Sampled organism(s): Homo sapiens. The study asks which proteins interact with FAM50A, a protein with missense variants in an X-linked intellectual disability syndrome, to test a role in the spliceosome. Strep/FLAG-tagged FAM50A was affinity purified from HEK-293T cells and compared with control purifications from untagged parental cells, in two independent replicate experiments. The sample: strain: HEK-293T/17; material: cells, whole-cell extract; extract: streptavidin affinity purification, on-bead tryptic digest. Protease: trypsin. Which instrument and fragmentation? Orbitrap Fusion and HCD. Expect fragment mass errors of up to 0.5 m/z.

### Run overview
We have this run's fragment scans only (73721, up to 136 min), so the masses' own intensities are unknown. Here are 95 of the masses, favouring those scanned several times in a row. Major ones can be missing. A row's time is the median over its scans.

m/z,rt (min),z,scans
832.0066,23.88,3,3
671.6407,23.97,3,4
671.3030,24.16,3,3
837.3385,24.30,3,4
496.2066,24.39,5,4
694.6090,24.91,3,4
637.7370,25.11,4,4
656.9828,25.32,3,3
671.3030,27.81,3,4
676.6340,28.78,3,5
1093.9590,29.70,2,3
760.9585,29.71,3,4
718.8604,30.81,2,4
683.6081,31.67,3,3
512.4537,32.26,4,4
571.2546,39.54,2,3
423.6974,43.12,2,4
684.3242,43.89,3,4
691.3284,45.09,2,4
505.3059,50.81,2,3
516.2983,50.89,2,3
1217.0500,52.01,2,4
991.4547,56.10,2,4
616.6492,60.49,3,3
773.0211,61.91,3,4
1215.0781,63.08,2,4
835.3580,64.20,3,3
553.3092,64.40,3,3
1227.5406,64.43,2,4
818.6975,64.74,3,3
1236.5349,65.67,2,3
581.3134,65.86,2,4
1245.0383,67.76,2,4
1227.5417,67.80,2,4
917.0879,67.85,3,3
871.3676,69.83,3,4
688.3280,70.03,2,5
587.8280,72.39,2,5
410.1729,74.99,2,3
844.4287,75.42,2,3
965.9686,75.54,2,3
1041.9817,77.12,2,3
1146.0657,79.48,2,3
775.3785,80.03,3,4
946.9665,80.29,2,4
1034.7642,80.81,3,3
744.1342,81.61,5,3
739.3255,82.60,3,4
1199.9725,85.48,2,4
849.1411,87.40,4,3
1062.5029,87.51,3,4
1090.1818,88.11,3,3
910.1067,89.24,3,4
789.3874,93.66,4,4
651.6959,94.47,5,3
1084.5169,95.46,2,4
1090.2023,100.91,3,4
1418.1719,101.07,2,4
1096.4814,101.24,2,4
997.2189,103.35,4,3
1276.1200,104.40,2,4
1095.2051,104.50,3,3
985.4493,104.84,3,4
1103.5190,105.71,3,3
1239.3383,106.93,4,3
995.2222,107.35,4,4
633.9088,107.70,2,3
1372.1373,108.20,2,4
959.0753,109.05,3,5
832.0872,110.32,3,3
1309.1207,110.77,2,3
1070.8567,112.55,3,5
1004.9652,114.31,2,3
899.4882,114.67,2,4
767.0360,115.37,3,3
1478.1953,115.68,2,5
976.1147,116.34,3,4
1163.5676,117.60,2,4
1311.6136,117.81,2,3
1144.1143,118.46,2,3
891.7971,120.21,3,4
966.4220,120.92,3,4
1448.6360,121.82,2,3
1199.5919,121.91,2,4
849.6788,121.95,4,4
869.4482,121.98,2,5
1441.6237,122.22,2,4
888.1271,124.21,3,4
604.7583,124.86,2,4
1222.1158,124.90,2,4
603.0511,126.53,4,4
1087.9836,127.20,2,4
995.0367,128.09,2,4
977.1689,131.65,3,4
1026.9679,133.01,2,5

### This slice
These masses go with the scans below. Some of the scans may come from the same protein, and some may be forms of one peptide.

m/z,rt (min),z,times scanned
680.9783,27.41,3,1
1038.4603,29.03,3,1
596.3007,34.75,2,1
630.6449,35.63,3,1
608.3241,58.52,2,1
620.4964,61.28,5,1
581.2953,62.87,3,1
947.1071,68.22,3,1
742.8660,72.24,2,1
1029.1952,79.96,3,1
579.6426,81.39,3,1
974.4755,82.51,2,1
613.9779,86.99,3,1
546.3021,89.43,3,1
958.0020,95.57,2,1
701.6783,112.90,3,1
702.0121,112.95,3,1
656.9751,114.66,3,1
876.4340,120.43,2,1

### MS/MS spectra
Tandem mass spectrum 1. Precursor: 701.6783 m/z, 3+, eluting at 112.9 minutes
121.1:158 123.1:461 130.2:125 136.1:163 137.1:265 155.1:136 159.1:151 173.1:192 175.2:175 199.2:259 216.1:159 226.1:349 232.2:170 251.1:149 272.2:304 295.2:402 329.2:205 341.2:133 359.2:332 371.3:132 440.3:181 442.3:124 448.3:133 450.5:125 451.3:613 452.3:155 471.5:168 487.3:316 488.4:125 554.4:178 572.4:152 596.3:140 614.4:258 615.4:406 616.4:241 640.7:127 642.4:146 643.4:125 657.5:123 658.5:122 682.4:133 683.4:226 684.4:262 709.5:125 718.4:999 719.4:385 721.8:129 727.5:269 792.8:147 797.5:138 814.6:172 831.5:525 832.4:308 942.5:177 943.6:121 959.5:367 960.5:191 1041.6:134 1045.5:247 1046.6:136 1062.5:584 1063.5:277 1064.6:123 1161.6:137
Best candidate: ATALQEISQVCQLCQQSPR (0.90)
From: MAU2 chromatid cohesion factor homolog (MAU2, Q9Y6X3)
Ions assigned:
y1: 175.2
y2: 272.2
y3: 359.2
y4: 487.3
y5: 615.4
y6: 718.4
y7: 831.5
y8: 959.5
y9: 1062.5
y10: 1161.6
b2: 173.1
b6: 614.4
b7: 727.5
b8: 814.6
b9: 942.5
b10: 1041.6
y3-H2O: 341.2
y9-NH3: 1045.5
b2-H2O: 155.1
b3-H2O: 226.1
b6-H2O: 596.3
b7-H2O: 709.5
b13-H2O^2: 684.4
a3: 216.1
a4: 329.2
y4 isotope: 488.4
y6 isotope: 719.4
y7 isotope: 832.4
b9 isotope: 943.6
y8 isotope: 960.5
y9-NH3 isotope: 1046.6
y9 isotope: 1063.5

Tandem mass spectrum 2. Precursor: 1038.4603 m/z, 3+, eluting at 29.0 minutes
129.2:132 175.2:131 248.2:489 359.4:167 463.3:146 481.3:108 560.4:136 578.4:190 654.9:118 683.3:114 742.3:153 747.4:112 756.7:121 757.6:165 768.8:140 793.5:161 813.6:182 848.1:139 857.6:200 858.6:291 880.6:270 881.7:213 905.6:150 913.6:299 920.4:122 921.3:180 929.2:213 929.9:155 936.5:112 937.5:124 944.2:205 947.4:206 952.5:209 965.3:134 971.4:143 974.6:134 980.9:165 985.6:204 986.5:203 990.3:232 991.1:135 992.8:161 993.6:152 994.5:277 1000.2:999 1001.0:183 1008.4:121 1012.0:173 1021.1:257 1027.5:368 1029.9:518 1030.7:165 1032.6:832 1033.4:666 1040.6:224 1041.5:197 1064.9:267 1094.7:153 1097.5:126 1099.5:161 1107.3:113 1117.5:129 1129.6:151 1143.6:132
Best candidate: DSRPSQAAGDNQGDEAKEQTFSGGTSQDTK selected as M+1 (0.70); alternatively DSRPSQAAGDNQGDEAKEQ(deam)TFSGGTSQDTK (0.05); alternatively DSRPSQAAGDNQ(deam)GDEAKEQTFSGGTSQDTK (0.05)
From: Thyroid hormone receptor-associated protein 3 (THRAP3, Q9Y2W1)
Ions assigned for the first candidate:
y2: 248.2
y5: 578.4
y8: 793.5
y9: 880.6
y10: 1027.5
y14^2: 757.6
y20^2: 1064.9
y29^3: 1000.2
b3: 359.4
b7: 742.3
b8: 813.6
b10: 985.6
b11: 1099.5
b18^2: 929.2
y1-H2O: 129.2
y5-H2O: 560.4
a2: 175.2
y16^2 or y25^3: 857.6

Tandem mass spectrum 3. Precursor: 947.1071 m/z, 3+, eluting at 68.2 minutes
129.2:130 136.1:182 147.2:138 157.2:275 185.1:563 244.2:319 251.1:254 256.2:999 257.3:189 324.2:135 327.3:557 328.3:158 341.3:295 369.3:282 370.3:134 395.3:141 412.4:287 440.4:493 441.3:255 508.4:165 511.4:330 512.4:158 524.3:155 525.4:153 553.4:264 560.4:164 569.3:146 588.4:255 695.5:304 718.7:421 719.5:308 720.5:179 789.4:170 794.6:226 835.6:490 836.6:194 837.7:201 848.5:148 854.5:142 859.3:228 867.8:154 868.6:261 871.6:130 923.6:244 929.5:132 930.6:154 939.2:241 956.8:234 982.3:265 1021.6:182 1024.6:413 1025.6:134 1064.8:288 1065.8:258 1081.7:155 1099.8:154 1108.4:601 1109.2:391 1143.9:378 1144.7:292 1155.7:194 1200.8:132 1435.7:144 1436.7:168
Best candidate: LAALALASSEN[+0.9840]SSSTPEECEEMSEKPK (0.55); alternatively LAALALASSENSSSTPEECEEMSEKPK selected as M+1 (0.35)
From: Nucleolar protein 56 (NOP56, O00567)
Ions assigned for the first candidate:
y1: 147.2
y2: 244.2
y5: 588.4
y7: 848.5
y12: 1435.7
y12^2: 718.7
y17^2: 956.8
y18^2: 1021.6
y20^2: 1108.4
y21^2: 1143.9
y22^2: 1200.8
b2: 185.1
b3: 256.2
b4: 369.3
b5: 440.4
b6: 553.4
y1-H2O: 129.2
b11-H2O: 1024.6
b18-H2O^2: 871.6
a2: 157.2
a4: 341.3

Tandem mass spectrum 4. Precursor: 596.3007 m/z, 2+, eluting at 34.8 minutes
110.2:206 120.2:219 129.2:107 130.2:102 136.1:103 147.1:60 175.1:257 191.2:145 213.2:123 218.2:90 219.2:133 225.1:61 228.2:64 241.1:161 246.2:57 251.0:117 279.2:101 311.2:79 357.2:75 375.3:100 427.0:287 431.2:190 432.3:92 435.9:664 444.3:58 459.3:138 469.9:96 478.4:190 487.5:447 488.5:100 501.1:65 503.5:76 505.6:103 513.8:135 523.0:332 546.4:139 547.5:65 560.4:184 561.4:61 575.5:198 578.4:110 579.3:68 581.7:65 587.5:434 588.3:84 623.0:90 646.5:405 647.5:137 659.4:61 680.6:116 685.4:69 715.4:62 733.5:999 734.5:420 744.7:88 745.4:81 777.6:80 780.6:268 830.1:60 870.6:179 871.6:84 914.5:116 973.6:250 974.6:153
Best candidate: FACHSASLTVR (0.90)
From: Non-POU domain-containing octamer-binding protein (NONO, Q15233)
Ions assigned:
y1: 175.1
y3: 375.3
y4: 488.5
y5: 575.5
y6: 646.5
y7: 733.5
y8: 870.6
y8^2: 435.9
y9: 973.6
y9^2: 487.5
y10^2: 523.0
b2: 219.2
b4: 459.3
b5: 546.4
y7-H2O: 715.4
a2: 191.2
parent-H2O^2: 587.5
Imm-H: 110.2
b5 isotope: 547.5
y6 isotope: 647.5
y7 isotope: 734.5
y8 isotope: 871.6
y9 isotope: 974.6

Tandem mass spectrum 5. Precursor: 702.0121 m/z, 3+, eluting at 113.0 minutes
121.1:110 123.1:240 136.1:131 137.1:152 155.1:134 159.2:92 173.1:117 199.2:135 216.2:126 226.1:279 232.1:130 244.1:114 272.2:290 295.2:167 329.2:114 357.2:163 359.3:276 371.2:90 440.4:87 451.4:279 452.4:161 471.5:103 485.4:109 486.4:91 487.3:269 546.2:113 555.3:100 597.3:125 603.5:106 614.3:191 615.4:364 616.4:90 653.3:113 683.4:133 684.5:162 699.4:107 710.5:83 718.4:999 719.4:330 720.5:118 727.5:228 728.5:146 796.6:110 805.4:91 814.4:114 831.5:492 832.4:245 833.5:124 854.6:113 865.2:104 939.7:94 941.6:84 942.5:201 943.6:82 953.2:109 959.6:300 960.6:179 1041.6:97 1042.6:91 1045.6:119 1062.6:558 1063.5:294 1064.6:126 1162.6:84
Best candidate: ATALQEISQVCQLCQQSPR selected as M+1 (0.55); alternatively ATALQEISQ[+0.9840]VCQLCQQSPR (0.15); alternatively ATALQEISQVCQ[+0.9840]LCQQSPR (0.10)
From: MAU2 chromatid cohesion factor homolog (MAU2, Q9Y6X3)
Ions assigned for the first candidate:
y2: 272.2
y3: 359.3
y4: 487.3
y5: 615.4
y6: 718.4
y7: 831.5
y8: 959.6
y9: 1062.6
b2: 173.1
b3: 244.1
b4: 357.2
b5: 485.4
b6: 614.3
b7: 727.5
b9: 942.5
b10: 1041.6
y8-H2O: 941.6
b13-H2O^2: 684.5
a3: 216.2
b6-NH3 or y5-H2O: 597.3
b8 or y7-NH3: 814.4
y5 isotope: 616.4
y6 isotope: 719.4
y7 isotope: 832.4
b9 isotope: 943.6
y8 isotope: 960.6
y9 isotope: 1063.5

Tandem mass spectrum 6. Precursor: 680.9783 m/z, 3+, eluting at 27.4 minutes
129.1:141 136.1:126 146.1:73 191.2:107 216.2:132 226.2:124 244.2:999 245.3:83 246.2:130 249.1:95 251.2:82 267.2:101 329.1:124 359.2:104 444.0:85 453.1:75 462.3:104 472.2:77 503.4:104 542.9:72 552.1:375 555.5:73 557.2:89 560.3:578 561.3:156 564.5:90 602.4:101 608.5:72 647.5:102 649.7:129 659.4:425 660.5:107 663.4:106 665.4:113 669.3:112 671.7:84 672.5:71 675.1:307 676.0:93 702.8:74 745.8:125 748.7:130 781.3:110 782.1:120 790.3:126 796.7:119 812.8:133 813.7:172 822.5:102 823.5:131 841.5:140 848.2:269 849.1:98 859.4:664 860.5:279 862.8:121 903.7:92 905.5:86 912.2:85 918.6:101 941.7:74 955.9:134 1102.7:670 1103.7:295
Best candidate: MSQCTSSTIPSSSQEKDPK (0.90)
From: Nuclear receptor coactivator 3 (NCOA3, Q9Y6Q9)
Ions assigned:
y2: 244.2
y3: 359.2
y8: 918.6
y9^2: 503.4
y10: 1102.7
y10^2: 552.1
y13^2: 702.8
y14^2: 745.8
y15^2: 796.7
y16^2: 848.2
y17^2: 912.2
y18^2: 955.9
y1-H2O: 129.1
y10-H2O^2: 542.9
b3-H2O: 329.1
a2: 191.2
parent-H2O^3: 675.1
y10 isotope: 1103.7

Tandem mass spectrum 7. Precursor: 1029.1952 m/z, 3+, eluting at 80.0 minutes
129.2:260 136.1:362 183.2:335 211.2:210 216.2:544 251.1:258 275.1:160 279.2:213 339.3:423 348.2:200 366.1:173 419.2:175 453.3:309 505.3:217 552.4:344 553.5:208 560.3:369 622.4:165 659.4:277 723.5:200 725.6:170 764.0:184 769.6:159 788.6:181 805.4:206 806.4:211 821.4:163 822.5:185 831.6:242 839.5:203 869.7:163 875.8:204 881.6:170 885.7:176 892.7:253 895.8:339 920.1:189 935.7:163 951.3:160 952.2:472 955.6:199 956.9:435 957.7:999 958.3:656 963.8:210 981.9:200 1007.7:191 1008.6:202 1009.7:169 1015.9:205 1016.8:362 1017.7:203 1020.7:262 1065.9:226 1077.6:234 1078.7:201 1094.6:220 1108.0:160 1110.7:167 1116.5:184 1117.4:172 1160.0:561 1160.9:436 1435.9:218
Best candidate: SQPLQNVSTVLQKPN(deam)PLYNQNTDMVQK (0.40); alternatively SQPLQNVSTVLQKPNPLYN(deam)QNTDMVQK (0.15); alternatively SQPLQNVSTVLQ(deam)KPNPLYNQNTDMVQK (0.15); alternatively SQPLQNVSTVLQKPNPLYNQNTDMVQK selected as M+1 (0.05)
From: Isoform 2 of Clathrin interactor 1 (CLINT1, Q14677-2), if the peptide is right
Ions assigned for the first candidate:
y2: 275.1
y4: 505.3
y9: 1077.6
y15^2: 895.8
y17^2: 1016.8
y18^2: 1065.9
y19^2: 1116.5
y20^2: 1160.0
y25^2: 1435.9
y25^3: 957.7
b2: 216.2
b9: 955.6
y17-H2O^2: 1007.7
Imm-Y: 136.1
y9 isotope: 1078.7

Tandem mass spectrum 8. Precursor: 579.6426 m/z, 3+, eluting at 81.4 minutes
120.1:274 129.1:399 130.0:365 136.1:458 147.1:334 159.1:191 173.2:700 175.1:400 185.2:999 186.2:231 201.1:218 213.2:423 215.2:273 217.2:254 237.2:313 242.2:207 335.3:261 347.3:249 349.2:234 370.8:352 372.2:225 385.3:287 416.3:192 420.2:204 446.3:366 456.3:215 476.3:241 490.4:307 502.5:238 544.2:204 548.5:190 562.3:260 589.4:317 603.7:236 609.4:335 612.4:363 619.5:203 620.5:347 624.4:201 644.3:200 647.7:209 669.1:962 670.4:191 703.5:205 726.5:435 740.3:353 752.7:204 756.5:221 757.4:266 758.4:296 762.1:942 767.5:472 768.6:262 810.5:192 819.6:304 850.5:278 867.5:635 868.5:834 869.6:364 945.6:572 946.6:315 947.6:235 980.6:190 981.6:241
Best candidate: VDGISHTSALAPVASSPK (0.99)
From: Nascent polypeptide-associated complex subunit alpha, muscle-specific form (NACA, E9PAV3)
Ions assigned:
y1: 147.1
y8: 756.5
y16^2: 762.1
y17^2: 819.6
b2: 215.2
b4: 385.3
b6: 609.4
b9: 868.5
b10: 981.6
y1-H2O: 129.1
b9-H2O: 850.5

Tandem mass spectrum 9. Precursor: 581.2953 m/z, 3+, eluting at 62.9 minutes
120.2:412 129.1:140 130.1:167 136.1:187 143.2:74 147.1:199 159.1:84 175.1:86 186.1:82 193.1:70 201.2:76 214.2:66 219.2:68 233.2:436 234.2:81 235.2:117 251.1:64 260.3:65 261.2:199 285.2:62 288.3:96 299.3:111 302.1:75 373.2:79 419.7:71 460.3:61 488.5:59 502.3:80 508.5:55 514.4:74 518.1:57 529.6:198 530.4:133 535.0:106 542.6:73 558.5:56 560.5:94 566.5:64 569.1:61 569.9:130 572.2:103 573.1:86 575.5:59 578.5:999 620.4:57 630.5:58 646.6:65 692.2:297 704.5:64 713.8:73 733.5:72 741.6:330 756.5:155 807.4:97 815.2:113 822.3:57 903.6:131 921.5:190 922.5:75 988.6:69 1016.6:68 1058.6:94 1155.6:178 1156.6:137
Best candidate: IFVGGIPHNCGETELR (0.90)
From: DAZ-associated protein 1 (DAZAP1, Q96EP5)
Ions assigned:
y1: 175.1
y2: 288.3
y6: 704.5
y7: 807.4
y8: 921.5
y9: 1058.6
y9^2: 529.6
y10: 1155.6
y10^2: 578.5
y13^2: 692.2
y14^2: 741.6
y15^2: 815.2
b2: 261.2
y5-NH3: 630.5
a2: 233.2
Imm-F: 120.2
y8 isotope: 922.5
y10 isotope: 1156.6

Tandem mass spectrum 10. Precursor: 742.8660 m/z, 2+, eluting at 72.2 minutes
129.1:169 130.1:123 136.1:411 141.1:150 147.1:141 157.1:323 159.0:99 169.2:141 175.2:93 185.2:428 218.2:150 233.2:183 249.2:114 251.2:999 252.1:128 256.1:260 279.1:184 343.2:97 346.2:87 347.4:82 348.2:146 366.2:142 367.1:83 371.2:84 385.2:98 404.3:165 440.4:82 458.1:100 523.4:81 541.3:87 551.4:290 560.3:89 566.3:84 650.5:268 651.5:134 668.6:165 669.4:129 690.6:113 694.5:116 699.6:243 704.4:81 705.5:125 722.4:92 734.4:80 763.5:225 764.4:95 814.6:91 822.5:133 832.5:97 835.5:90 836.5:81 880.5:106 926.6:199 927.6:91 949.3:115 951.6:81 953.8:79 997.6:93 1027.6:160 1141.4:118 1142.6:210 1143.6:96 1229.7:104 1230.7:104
Best candidate: SPASDTYIVFGEAK (0.99)
From: Nascent polypeptide-associated complex subunit alpha, muscle-specific form (NACA, E9PAV3)
Ions assigned:
y1: 147.1
y2: 218.2
y4: 404.3
y5: 551.4
y6: 650.5
y7: 763.5
y8: 926.6
y9: 1027.6
y10: 1142.6
y11: 1229.7
b2: 185.2
b3: 256.1
b4: 343.2
b5: 458.1
b7: 722.4
b8: 835.5
y1-H2O: 129.1
b6-H2O: 541.3
b7-H2O: 704.4
a2: 157.1
Imm-Y: 136.1
y6 isotope: 651.5
y7 isotope: 764.4
y8 isotope: 927.6
y10 isotope: 1143.6

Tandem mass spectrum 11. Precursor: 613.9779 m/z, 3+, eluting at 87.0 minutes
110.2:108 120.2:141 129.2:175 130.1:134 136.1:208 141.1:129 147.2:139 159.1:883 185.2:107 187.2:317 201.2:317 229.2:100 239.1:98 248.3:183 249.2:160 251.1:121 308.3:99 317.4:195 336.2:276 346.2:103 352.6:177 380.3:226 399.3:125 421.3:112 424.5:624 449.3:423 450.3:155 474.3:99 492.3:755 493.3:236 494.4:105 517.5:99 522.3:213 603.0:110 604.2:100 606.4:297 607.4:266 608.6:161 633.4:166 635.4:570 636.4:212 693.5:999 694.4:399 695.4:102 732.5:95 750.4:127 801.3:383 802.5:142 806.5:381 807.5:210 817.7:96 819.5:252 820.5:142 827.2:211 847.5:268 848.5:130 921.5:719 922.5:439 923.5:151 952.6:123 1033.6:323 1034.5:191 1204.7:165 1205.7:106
Best candidate: DAPTHLPSVDLSNPFTK selected as M+1 (0.50); alternatively DAPTHLPSVDLSN(deam)PFTK (0.35)
From: Regulation of nuclear pre-mRNA domain-containing protein 2 (RPRD2, Q5VT52)
Ions assigned for the first candidate:
y1: 147.2
y2: 248.3
y4: 492.3
y5: 606.4
y6: 693.5
y7: 806.5
y8: 921.5
y11: 1204.7
y11^2: 603.0
y15^2: 827.2
b2: 187.2
b5: 522.3
b6: 635.4
b7: 732.5
b8: 819.5
b10: 1033.6
b10^2: 517.5
y1-H2O: 129.2
y4-H2O: 474.3
a2: 159.1
Imm-H: 110.2
Imm-F: 120.2
y4 isotope: 493.3
b6 isotope: 636.4
y6 isotope: 694.4
y7 isotope: 807.5
b8 isotope: 820.5
y8 isotope: 922.5
b10 isotope: 1034.5
y11 isotope: 1205.7

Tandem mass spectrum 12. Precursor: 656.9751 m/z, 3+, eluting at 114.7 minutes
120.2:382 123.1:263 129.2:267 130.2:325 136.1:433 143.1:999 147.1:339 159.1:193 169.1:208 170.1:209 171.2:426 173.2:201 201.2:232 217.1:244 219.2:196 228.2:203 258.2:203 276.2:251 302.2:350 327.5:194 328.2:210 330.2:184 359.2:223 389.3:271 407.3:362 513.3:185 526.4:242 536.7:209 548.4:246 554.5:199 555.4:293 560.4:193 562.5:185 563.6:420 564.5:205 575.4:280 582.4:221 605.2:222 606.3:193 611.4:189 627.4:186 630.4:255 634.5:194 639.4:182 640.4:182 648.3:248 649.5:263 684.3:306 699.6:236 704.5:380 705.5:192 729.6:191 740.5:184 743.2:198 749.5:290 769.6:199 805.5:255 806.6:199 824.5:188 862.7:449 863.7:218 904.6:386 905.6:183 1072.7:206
Best candidate: AFMDVNGEIEINMLDEK selected as M+1 (0.80)
Ions assigned:
y1: 147.1
y2: 276.2
y6: 749.5
y7: 862.7
b2: 219.2
y1-H2O: 129.2
y2-H2O: 258.2
b2-H2O: 201.2
Imm-F: 120.2
y7 isotope: 863.7

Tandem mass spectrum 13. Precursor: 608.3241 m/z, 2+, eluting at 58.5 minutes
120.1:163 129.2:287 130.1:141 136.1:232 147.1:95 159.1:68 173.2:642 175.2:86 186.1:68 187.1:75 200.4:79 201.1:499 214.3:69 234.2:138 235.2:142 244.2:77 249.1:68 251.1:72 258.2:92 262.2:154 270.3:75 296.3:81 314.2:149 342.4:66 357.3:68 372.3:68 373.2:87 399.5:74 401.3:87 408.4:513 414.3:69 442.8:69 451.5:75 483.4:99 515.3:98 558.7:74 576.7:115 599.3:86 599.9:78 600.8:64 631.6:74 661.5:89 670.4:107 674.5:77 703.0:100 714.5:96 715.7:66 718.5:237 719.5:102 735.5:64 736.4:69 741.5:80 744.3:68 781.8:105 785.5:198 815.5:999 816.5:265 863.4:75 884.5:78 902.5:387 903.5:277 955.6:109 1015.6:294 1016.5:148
Best candidate: SILSPGGSCGPIK (0.90)
From: General transcription factor II-I (GTF2I, P78347)
Ions assigned:
y1: 147.1
y3: 357.3
y4: 414.3
y7: 661.5
y8: 718.5
y9: 815.5
y9^2: 408.4
y10: 902.5
y11: 1015.6
b2: 201.1
b3: 314.2
b4: 401.3
y1-H2O: 129.2
y10-H2O: 884.5
y10-H2O^2: 442.8
b3-H2O: 296.3
a2: 173.2
parent-H2O^2: 599.3
y8 isotope: 719.5
y9 isotope: 816.5
y10 isotope: 903.5
y11 isotope: 1016.5

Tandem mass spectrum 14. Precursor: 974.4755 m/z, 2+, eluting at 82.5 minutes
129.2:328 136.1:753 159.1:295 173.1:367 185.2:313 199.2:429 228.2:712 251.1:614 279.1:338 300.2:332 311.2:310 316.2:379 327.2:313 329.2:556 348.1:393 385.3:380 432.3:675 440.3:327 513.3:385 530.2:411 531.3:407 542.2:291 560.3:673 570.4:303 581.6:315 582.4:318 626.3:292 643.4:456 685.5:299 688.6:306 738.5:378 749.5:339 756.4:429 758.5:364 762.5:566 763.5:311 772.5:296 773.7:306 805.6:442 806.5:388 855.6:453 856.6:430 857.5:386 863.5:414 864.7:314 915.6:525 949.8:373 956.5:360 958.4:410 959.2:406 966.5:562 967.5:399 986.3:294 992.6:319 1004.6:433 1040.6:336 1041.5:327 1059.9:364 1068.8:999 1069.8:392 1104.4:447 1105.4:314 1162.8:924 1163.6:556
Best candidate: TVDSQGPTPVCTPTFLER (0.90)
From: MKI67 FHA domain-interacting nucleolar phosphoprotein (NIFK, Q9BYG3)
Ions assigned:
y6: 762.5
y7: 863.5
y8: 966.5
y10: 1162.8
b3: 316.2
b7: 685.5
b4-H2O: 385.3
b5-H2O: 513.3
a2: 173.1
y6 isotope: 763.5
y8 isotope: 967.5
y10 isotope: 1163.6

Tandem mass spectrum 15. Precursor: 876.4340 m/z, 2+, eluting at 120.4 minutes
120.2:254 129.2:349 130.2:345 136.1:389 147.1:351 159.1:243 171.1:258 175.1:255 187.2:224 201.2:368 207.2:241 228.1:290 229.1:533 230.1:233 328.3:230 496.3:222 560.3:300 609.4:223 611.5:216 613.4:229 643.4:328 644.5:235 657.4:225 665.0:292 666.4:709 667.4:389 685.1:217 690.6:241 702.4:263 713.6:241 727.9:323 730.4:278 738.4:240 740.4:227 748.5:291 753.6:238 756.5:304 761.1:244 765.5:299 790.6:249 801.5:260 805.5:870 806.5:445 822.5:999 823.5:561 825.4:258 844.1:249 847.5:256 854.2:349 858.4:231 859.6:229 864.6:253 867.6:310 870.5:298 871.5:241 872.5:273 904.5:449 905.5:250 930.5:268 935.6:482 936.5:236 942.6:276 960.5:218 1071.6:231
Best candidate: DLVSACDLLGVGAEYAR (0.90)
From: MAU2 chromatid cohesion factor homolog (MAU2, Q9Y6X3)
Ions assigned:
y1: 175.1
y5: 609.4
y6: 666.4
y7: 765.5
y8: 822.5
y9: 935.6
b2: 229.1
b3: 328.3
b9: 930.5
y2-H2O: 228.1
y7-NH3: 748.5
a2: 201.2
parent-H2O^2: 867.6
Imm-Y: 136.1
y6 isotope: 667.4
y8 isotope: 823.5
y9 isotope: 936.5

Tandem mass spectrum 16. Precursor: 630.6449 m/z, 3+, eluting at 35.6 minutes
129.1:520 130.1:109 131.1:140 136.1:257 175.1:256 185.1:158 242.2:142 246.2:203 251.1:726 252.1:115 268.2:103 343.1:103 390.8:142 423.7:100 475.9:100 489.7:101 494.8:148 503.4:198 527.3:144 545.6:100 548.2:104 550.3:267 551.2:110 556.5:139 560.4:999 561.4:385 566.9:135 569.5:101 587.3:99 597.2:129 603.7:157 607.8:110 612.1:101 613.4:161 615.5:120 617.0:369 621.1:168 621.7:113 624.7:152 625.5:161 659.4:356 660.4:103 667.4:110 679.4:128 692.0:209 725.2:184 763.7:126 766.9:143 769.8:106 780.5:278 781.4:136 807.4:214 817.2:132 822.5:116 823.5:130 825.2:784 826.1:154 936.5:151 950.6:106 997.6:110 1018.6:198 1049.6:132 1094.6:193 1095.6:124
Best candidate: KLPCDTPGQGLTCSGEKR (0.90)
From: Nuclear receptor coactivator 3 (NCOA3, Q9Y6Q9)
Ions assigned:
y1: 175.1
y6: 679.4
y7: 780.5
y7^2: 390.8
y9: 950.6
y9^2: 475.9
y12^2: 617.0
y13^2: 667.4
y14^2: 725.2
y16^2: 825.2
b2: 242.2
b10: 997.6
parent-H2O^3: 624.7
y7 isotope: 781.4

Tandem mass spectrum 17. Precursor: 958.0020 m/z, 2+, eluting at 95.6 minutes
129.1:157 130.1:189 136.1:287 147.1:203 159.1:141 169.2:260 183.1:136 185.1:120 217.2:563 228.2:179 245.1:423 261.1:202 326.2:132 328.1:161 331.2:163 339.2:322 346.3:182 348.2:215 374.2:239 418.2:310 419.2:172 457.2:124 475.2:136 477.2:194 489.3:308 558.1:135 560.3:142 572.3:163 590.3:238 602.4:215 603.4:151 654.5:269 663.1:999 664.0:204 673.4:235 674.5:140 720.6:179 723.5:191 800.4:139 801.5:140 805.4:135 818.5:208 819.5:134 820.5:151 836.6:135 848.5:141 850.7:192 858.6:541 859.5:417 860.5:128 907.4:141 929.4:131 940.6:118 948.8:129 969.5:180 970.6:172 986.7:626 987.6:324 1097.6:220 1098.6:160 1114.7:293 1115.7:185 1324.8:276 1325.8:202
Best candidate: IMETDPLQQGQALASALK selected as M+1 (0.85)
From: Guanine nucleotide-binding protein-like 3-like protein (GNL3L, Q9NVN8)
Ions assigned:
y1: 147.1
y3: 331.2
y4: 418.2
y5: 489.3
y6: 602.4
y7: 673.4
y8: 801.5
y9: 858.6
y10: 986.7
y11: 1114.7
y11^2: 558.1
y13: 1324.8
y13^2: 663.1
y14^2: 720.6
b2: 245.1
b3: 374.2
b4: 475.2
b5: 590.3
b7: 800.4
y1-H2O: 129.1
y1-NH3: 130.1
y10-NH3: 969.5
y11-NH3: 1097.6
b4-H2O: 457.2
b5-H2O: 572.3
a2: 217.2
a3: 346.3
parent-H2O^2: 948.8
y10 isotope: 987.6
y11-NH3 isotope: 1098.6
y11 isotope: 1115.7
y13 isotope: 1325.8

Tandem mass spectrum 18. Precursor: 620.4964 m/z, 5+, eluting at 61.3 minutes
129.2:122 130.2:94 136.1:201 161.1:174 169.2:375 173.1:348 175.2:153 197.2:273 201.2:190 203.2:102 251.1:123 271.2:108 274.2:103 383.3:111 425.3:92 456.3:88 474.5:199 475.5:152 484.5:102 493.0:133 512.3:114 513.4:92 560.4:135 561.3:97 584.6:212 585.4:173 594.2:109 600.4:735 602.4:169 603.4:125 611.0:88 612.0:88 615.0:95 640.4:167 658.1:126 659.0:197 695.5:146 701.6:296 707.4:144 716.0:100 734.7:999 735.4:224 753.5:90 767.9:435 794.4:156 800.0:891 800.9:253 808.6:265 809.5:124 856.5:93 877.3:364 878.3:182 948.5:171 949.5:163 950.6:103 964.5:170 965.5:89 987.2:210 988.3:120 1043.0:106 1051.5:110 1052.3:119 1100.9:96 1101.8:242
Best candidate: SIMAAAGVPVVEGYHGEDQSDQCLKEHAR selected as M+1 (0.80); alternatively SIMAAAGVPVVEGYHGEDQSDQ[+0.9840]CLKEHAR (0.05)
From: Methylcrotonoyl-CoA carboxylase subunit alpha, mitochondrial (MCCC1, Q96RQ3)
Ions assigned for the first candidate:
y1: 175.2
y3: 383.3
y4: 512.3
y5: 640.4
y6: 753.5
y7: 856.5
y8^2: 493.0
y11^2: 658.1
y14^2: 808.6
y15^2: 877.3
y17^2: 987.2
y18^2: 1051.5
y19^3: 734.7
y21^3: 800.0
b2: 201.2
b5: 474.5
b7: 602.4
b5-H2O: 456.3
a2: 173.1
b8 or y18^3: 701.6
Imm-Y: 136.1

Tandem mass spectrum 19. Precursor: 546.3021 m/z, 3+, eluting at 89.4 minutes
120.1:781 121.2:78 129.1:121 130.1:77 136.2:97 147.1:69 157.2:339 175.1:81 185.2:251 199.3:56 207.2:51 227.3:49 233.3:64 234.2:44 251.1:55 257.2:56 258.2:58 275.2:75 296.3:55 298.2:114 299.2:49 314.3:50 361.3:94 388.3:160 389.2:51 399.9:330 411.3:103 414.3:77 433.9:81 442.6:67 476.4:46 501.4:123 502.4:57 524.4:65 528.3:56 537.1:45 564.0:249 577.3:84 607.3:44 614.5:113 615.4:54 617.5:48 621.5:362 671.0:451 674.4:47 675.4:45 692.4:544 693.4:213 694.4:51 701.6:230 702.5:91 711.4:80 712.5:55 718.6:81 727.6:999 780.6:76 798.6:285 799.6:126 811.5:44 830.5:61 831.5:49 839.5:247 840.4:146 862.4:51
Best candidate: KGIDYDFPSLILQK (0.99)
From: MKI67 FHA domain-interacting nucleolar phosphoprotein (NIFK, Q9BYG3)
Ions assigned:
y1: 147.1
y2: 275.2
y3: 388.3
y4: 501.4
y5: 614.5
y6: 701.6
y7: 798.6
y7^2: 399.9
b4: 414.3
b5: 577.3
b6: 692.4
b7: 839.5
y1-H2O: 129.1
y2-H2O: 257.2
y2-NH3: 258.2
y7-H2O: 780.6
b6-H2O: 674.4
b7-H2O^2: 411.3
Imm-F: 120.1
Imm-Y: 136.2
y3 isotope: 389.2
y5 isotope: 615.4
b6 isotope: 693.4
y6 isotope: 702.5
y7 isotope: 799.6
b7 isotope: 840.4

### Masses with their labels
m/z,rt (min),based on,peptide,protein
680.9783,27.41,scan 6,MSQCTSSTIPSSSQEKDPK,NCOA3
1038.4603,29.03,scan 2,DSRPSQAAGDNQGDEAKEQTFSGGTSQDTK selected as M+1 (modification uncertain),THRAP3
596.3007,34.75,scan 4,FACHSASLTVR,NONO
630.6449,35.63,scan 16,KLPCDTPGQGLTCSGEKR,NCOA3
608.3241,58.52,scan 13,SILSPGGSCGPIK,GTF2I
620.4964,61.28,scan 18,SIMAAAGVPVVEGYHGEDQSDQCLKEHAR selected as M+1 (uncertain),MCCC1
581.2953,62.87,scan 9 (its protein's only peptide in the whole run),IFVGGIPHNCGETELR,DAZAP1 (rests on one peptide)
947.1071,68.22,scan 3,LAALALASSEN[+0.9840]SSSTPEECEEMSEKPK (uncertain),NOP56
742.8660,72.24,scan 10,SPASDTYIVFGEAK,NACA
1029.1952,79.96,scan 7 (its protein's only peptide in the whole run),SQPLQNVSTVLQKPN(deam)PLYNQNTDMVQK (only a guess),"CLINT1, if the peptide is right (rests on one peptide)"
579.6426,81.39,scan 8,VDGISHTSALAPVASSPK,NACA
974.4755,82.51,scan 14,TVDSQGPTPVCTPTFLER,NIFK
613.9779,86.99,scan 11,DAPTHLPSVDLSNPFTK selected as M+1 (uncertain),RPRD2
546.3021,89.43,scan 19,KGIDYDFPSLILQK,NIFK
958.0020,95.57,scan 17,IMETDPLQQGQALASALK selected as M+1,GNL3L
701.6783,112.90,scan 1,ATALQEISQVCQLCQQSPR,MAU2
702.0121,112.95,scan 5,ATALQEISQVCQLCQQSPR selected as M+1 (modification uncertain),MAU2
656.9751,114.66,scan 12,AFMDVNGEIEINMLDEK selected as M+1 (uncertain),-
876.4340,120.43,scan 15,DLVSACDLLGVGAEYAR,MAU2

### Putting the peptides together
- Scans 1, 5 and 15: 2 peptides of MAU2 chromatid cohesion factor homolog (MAU2, Q9Y6X3). These scans cover residues 160-176 and 354-372 of its 613 residues.
- Scans 6 and 16: 2 peptides of Nuclear receptor coactivator 3 (NCOA3, Q9Y6Q9). These scans cover residues 19-36 and 766-784 of its 1424 residues.
- Scans 8 and 10: 2 peptides of Nascent polypeptide-associated complex subunit alpha, muscle-specific form (NACA, E9PAV3). These scans cover residues 751-768 and 1977-1990 of its 2078 residues.
- Scans 14 and 19: 2 peptides of MKI67 FHA domain-interacting nucleolar phosphoprotein (NIFK, Q9BYG3). These scans cover residues 179-192 and 227-244 of its 293 residues.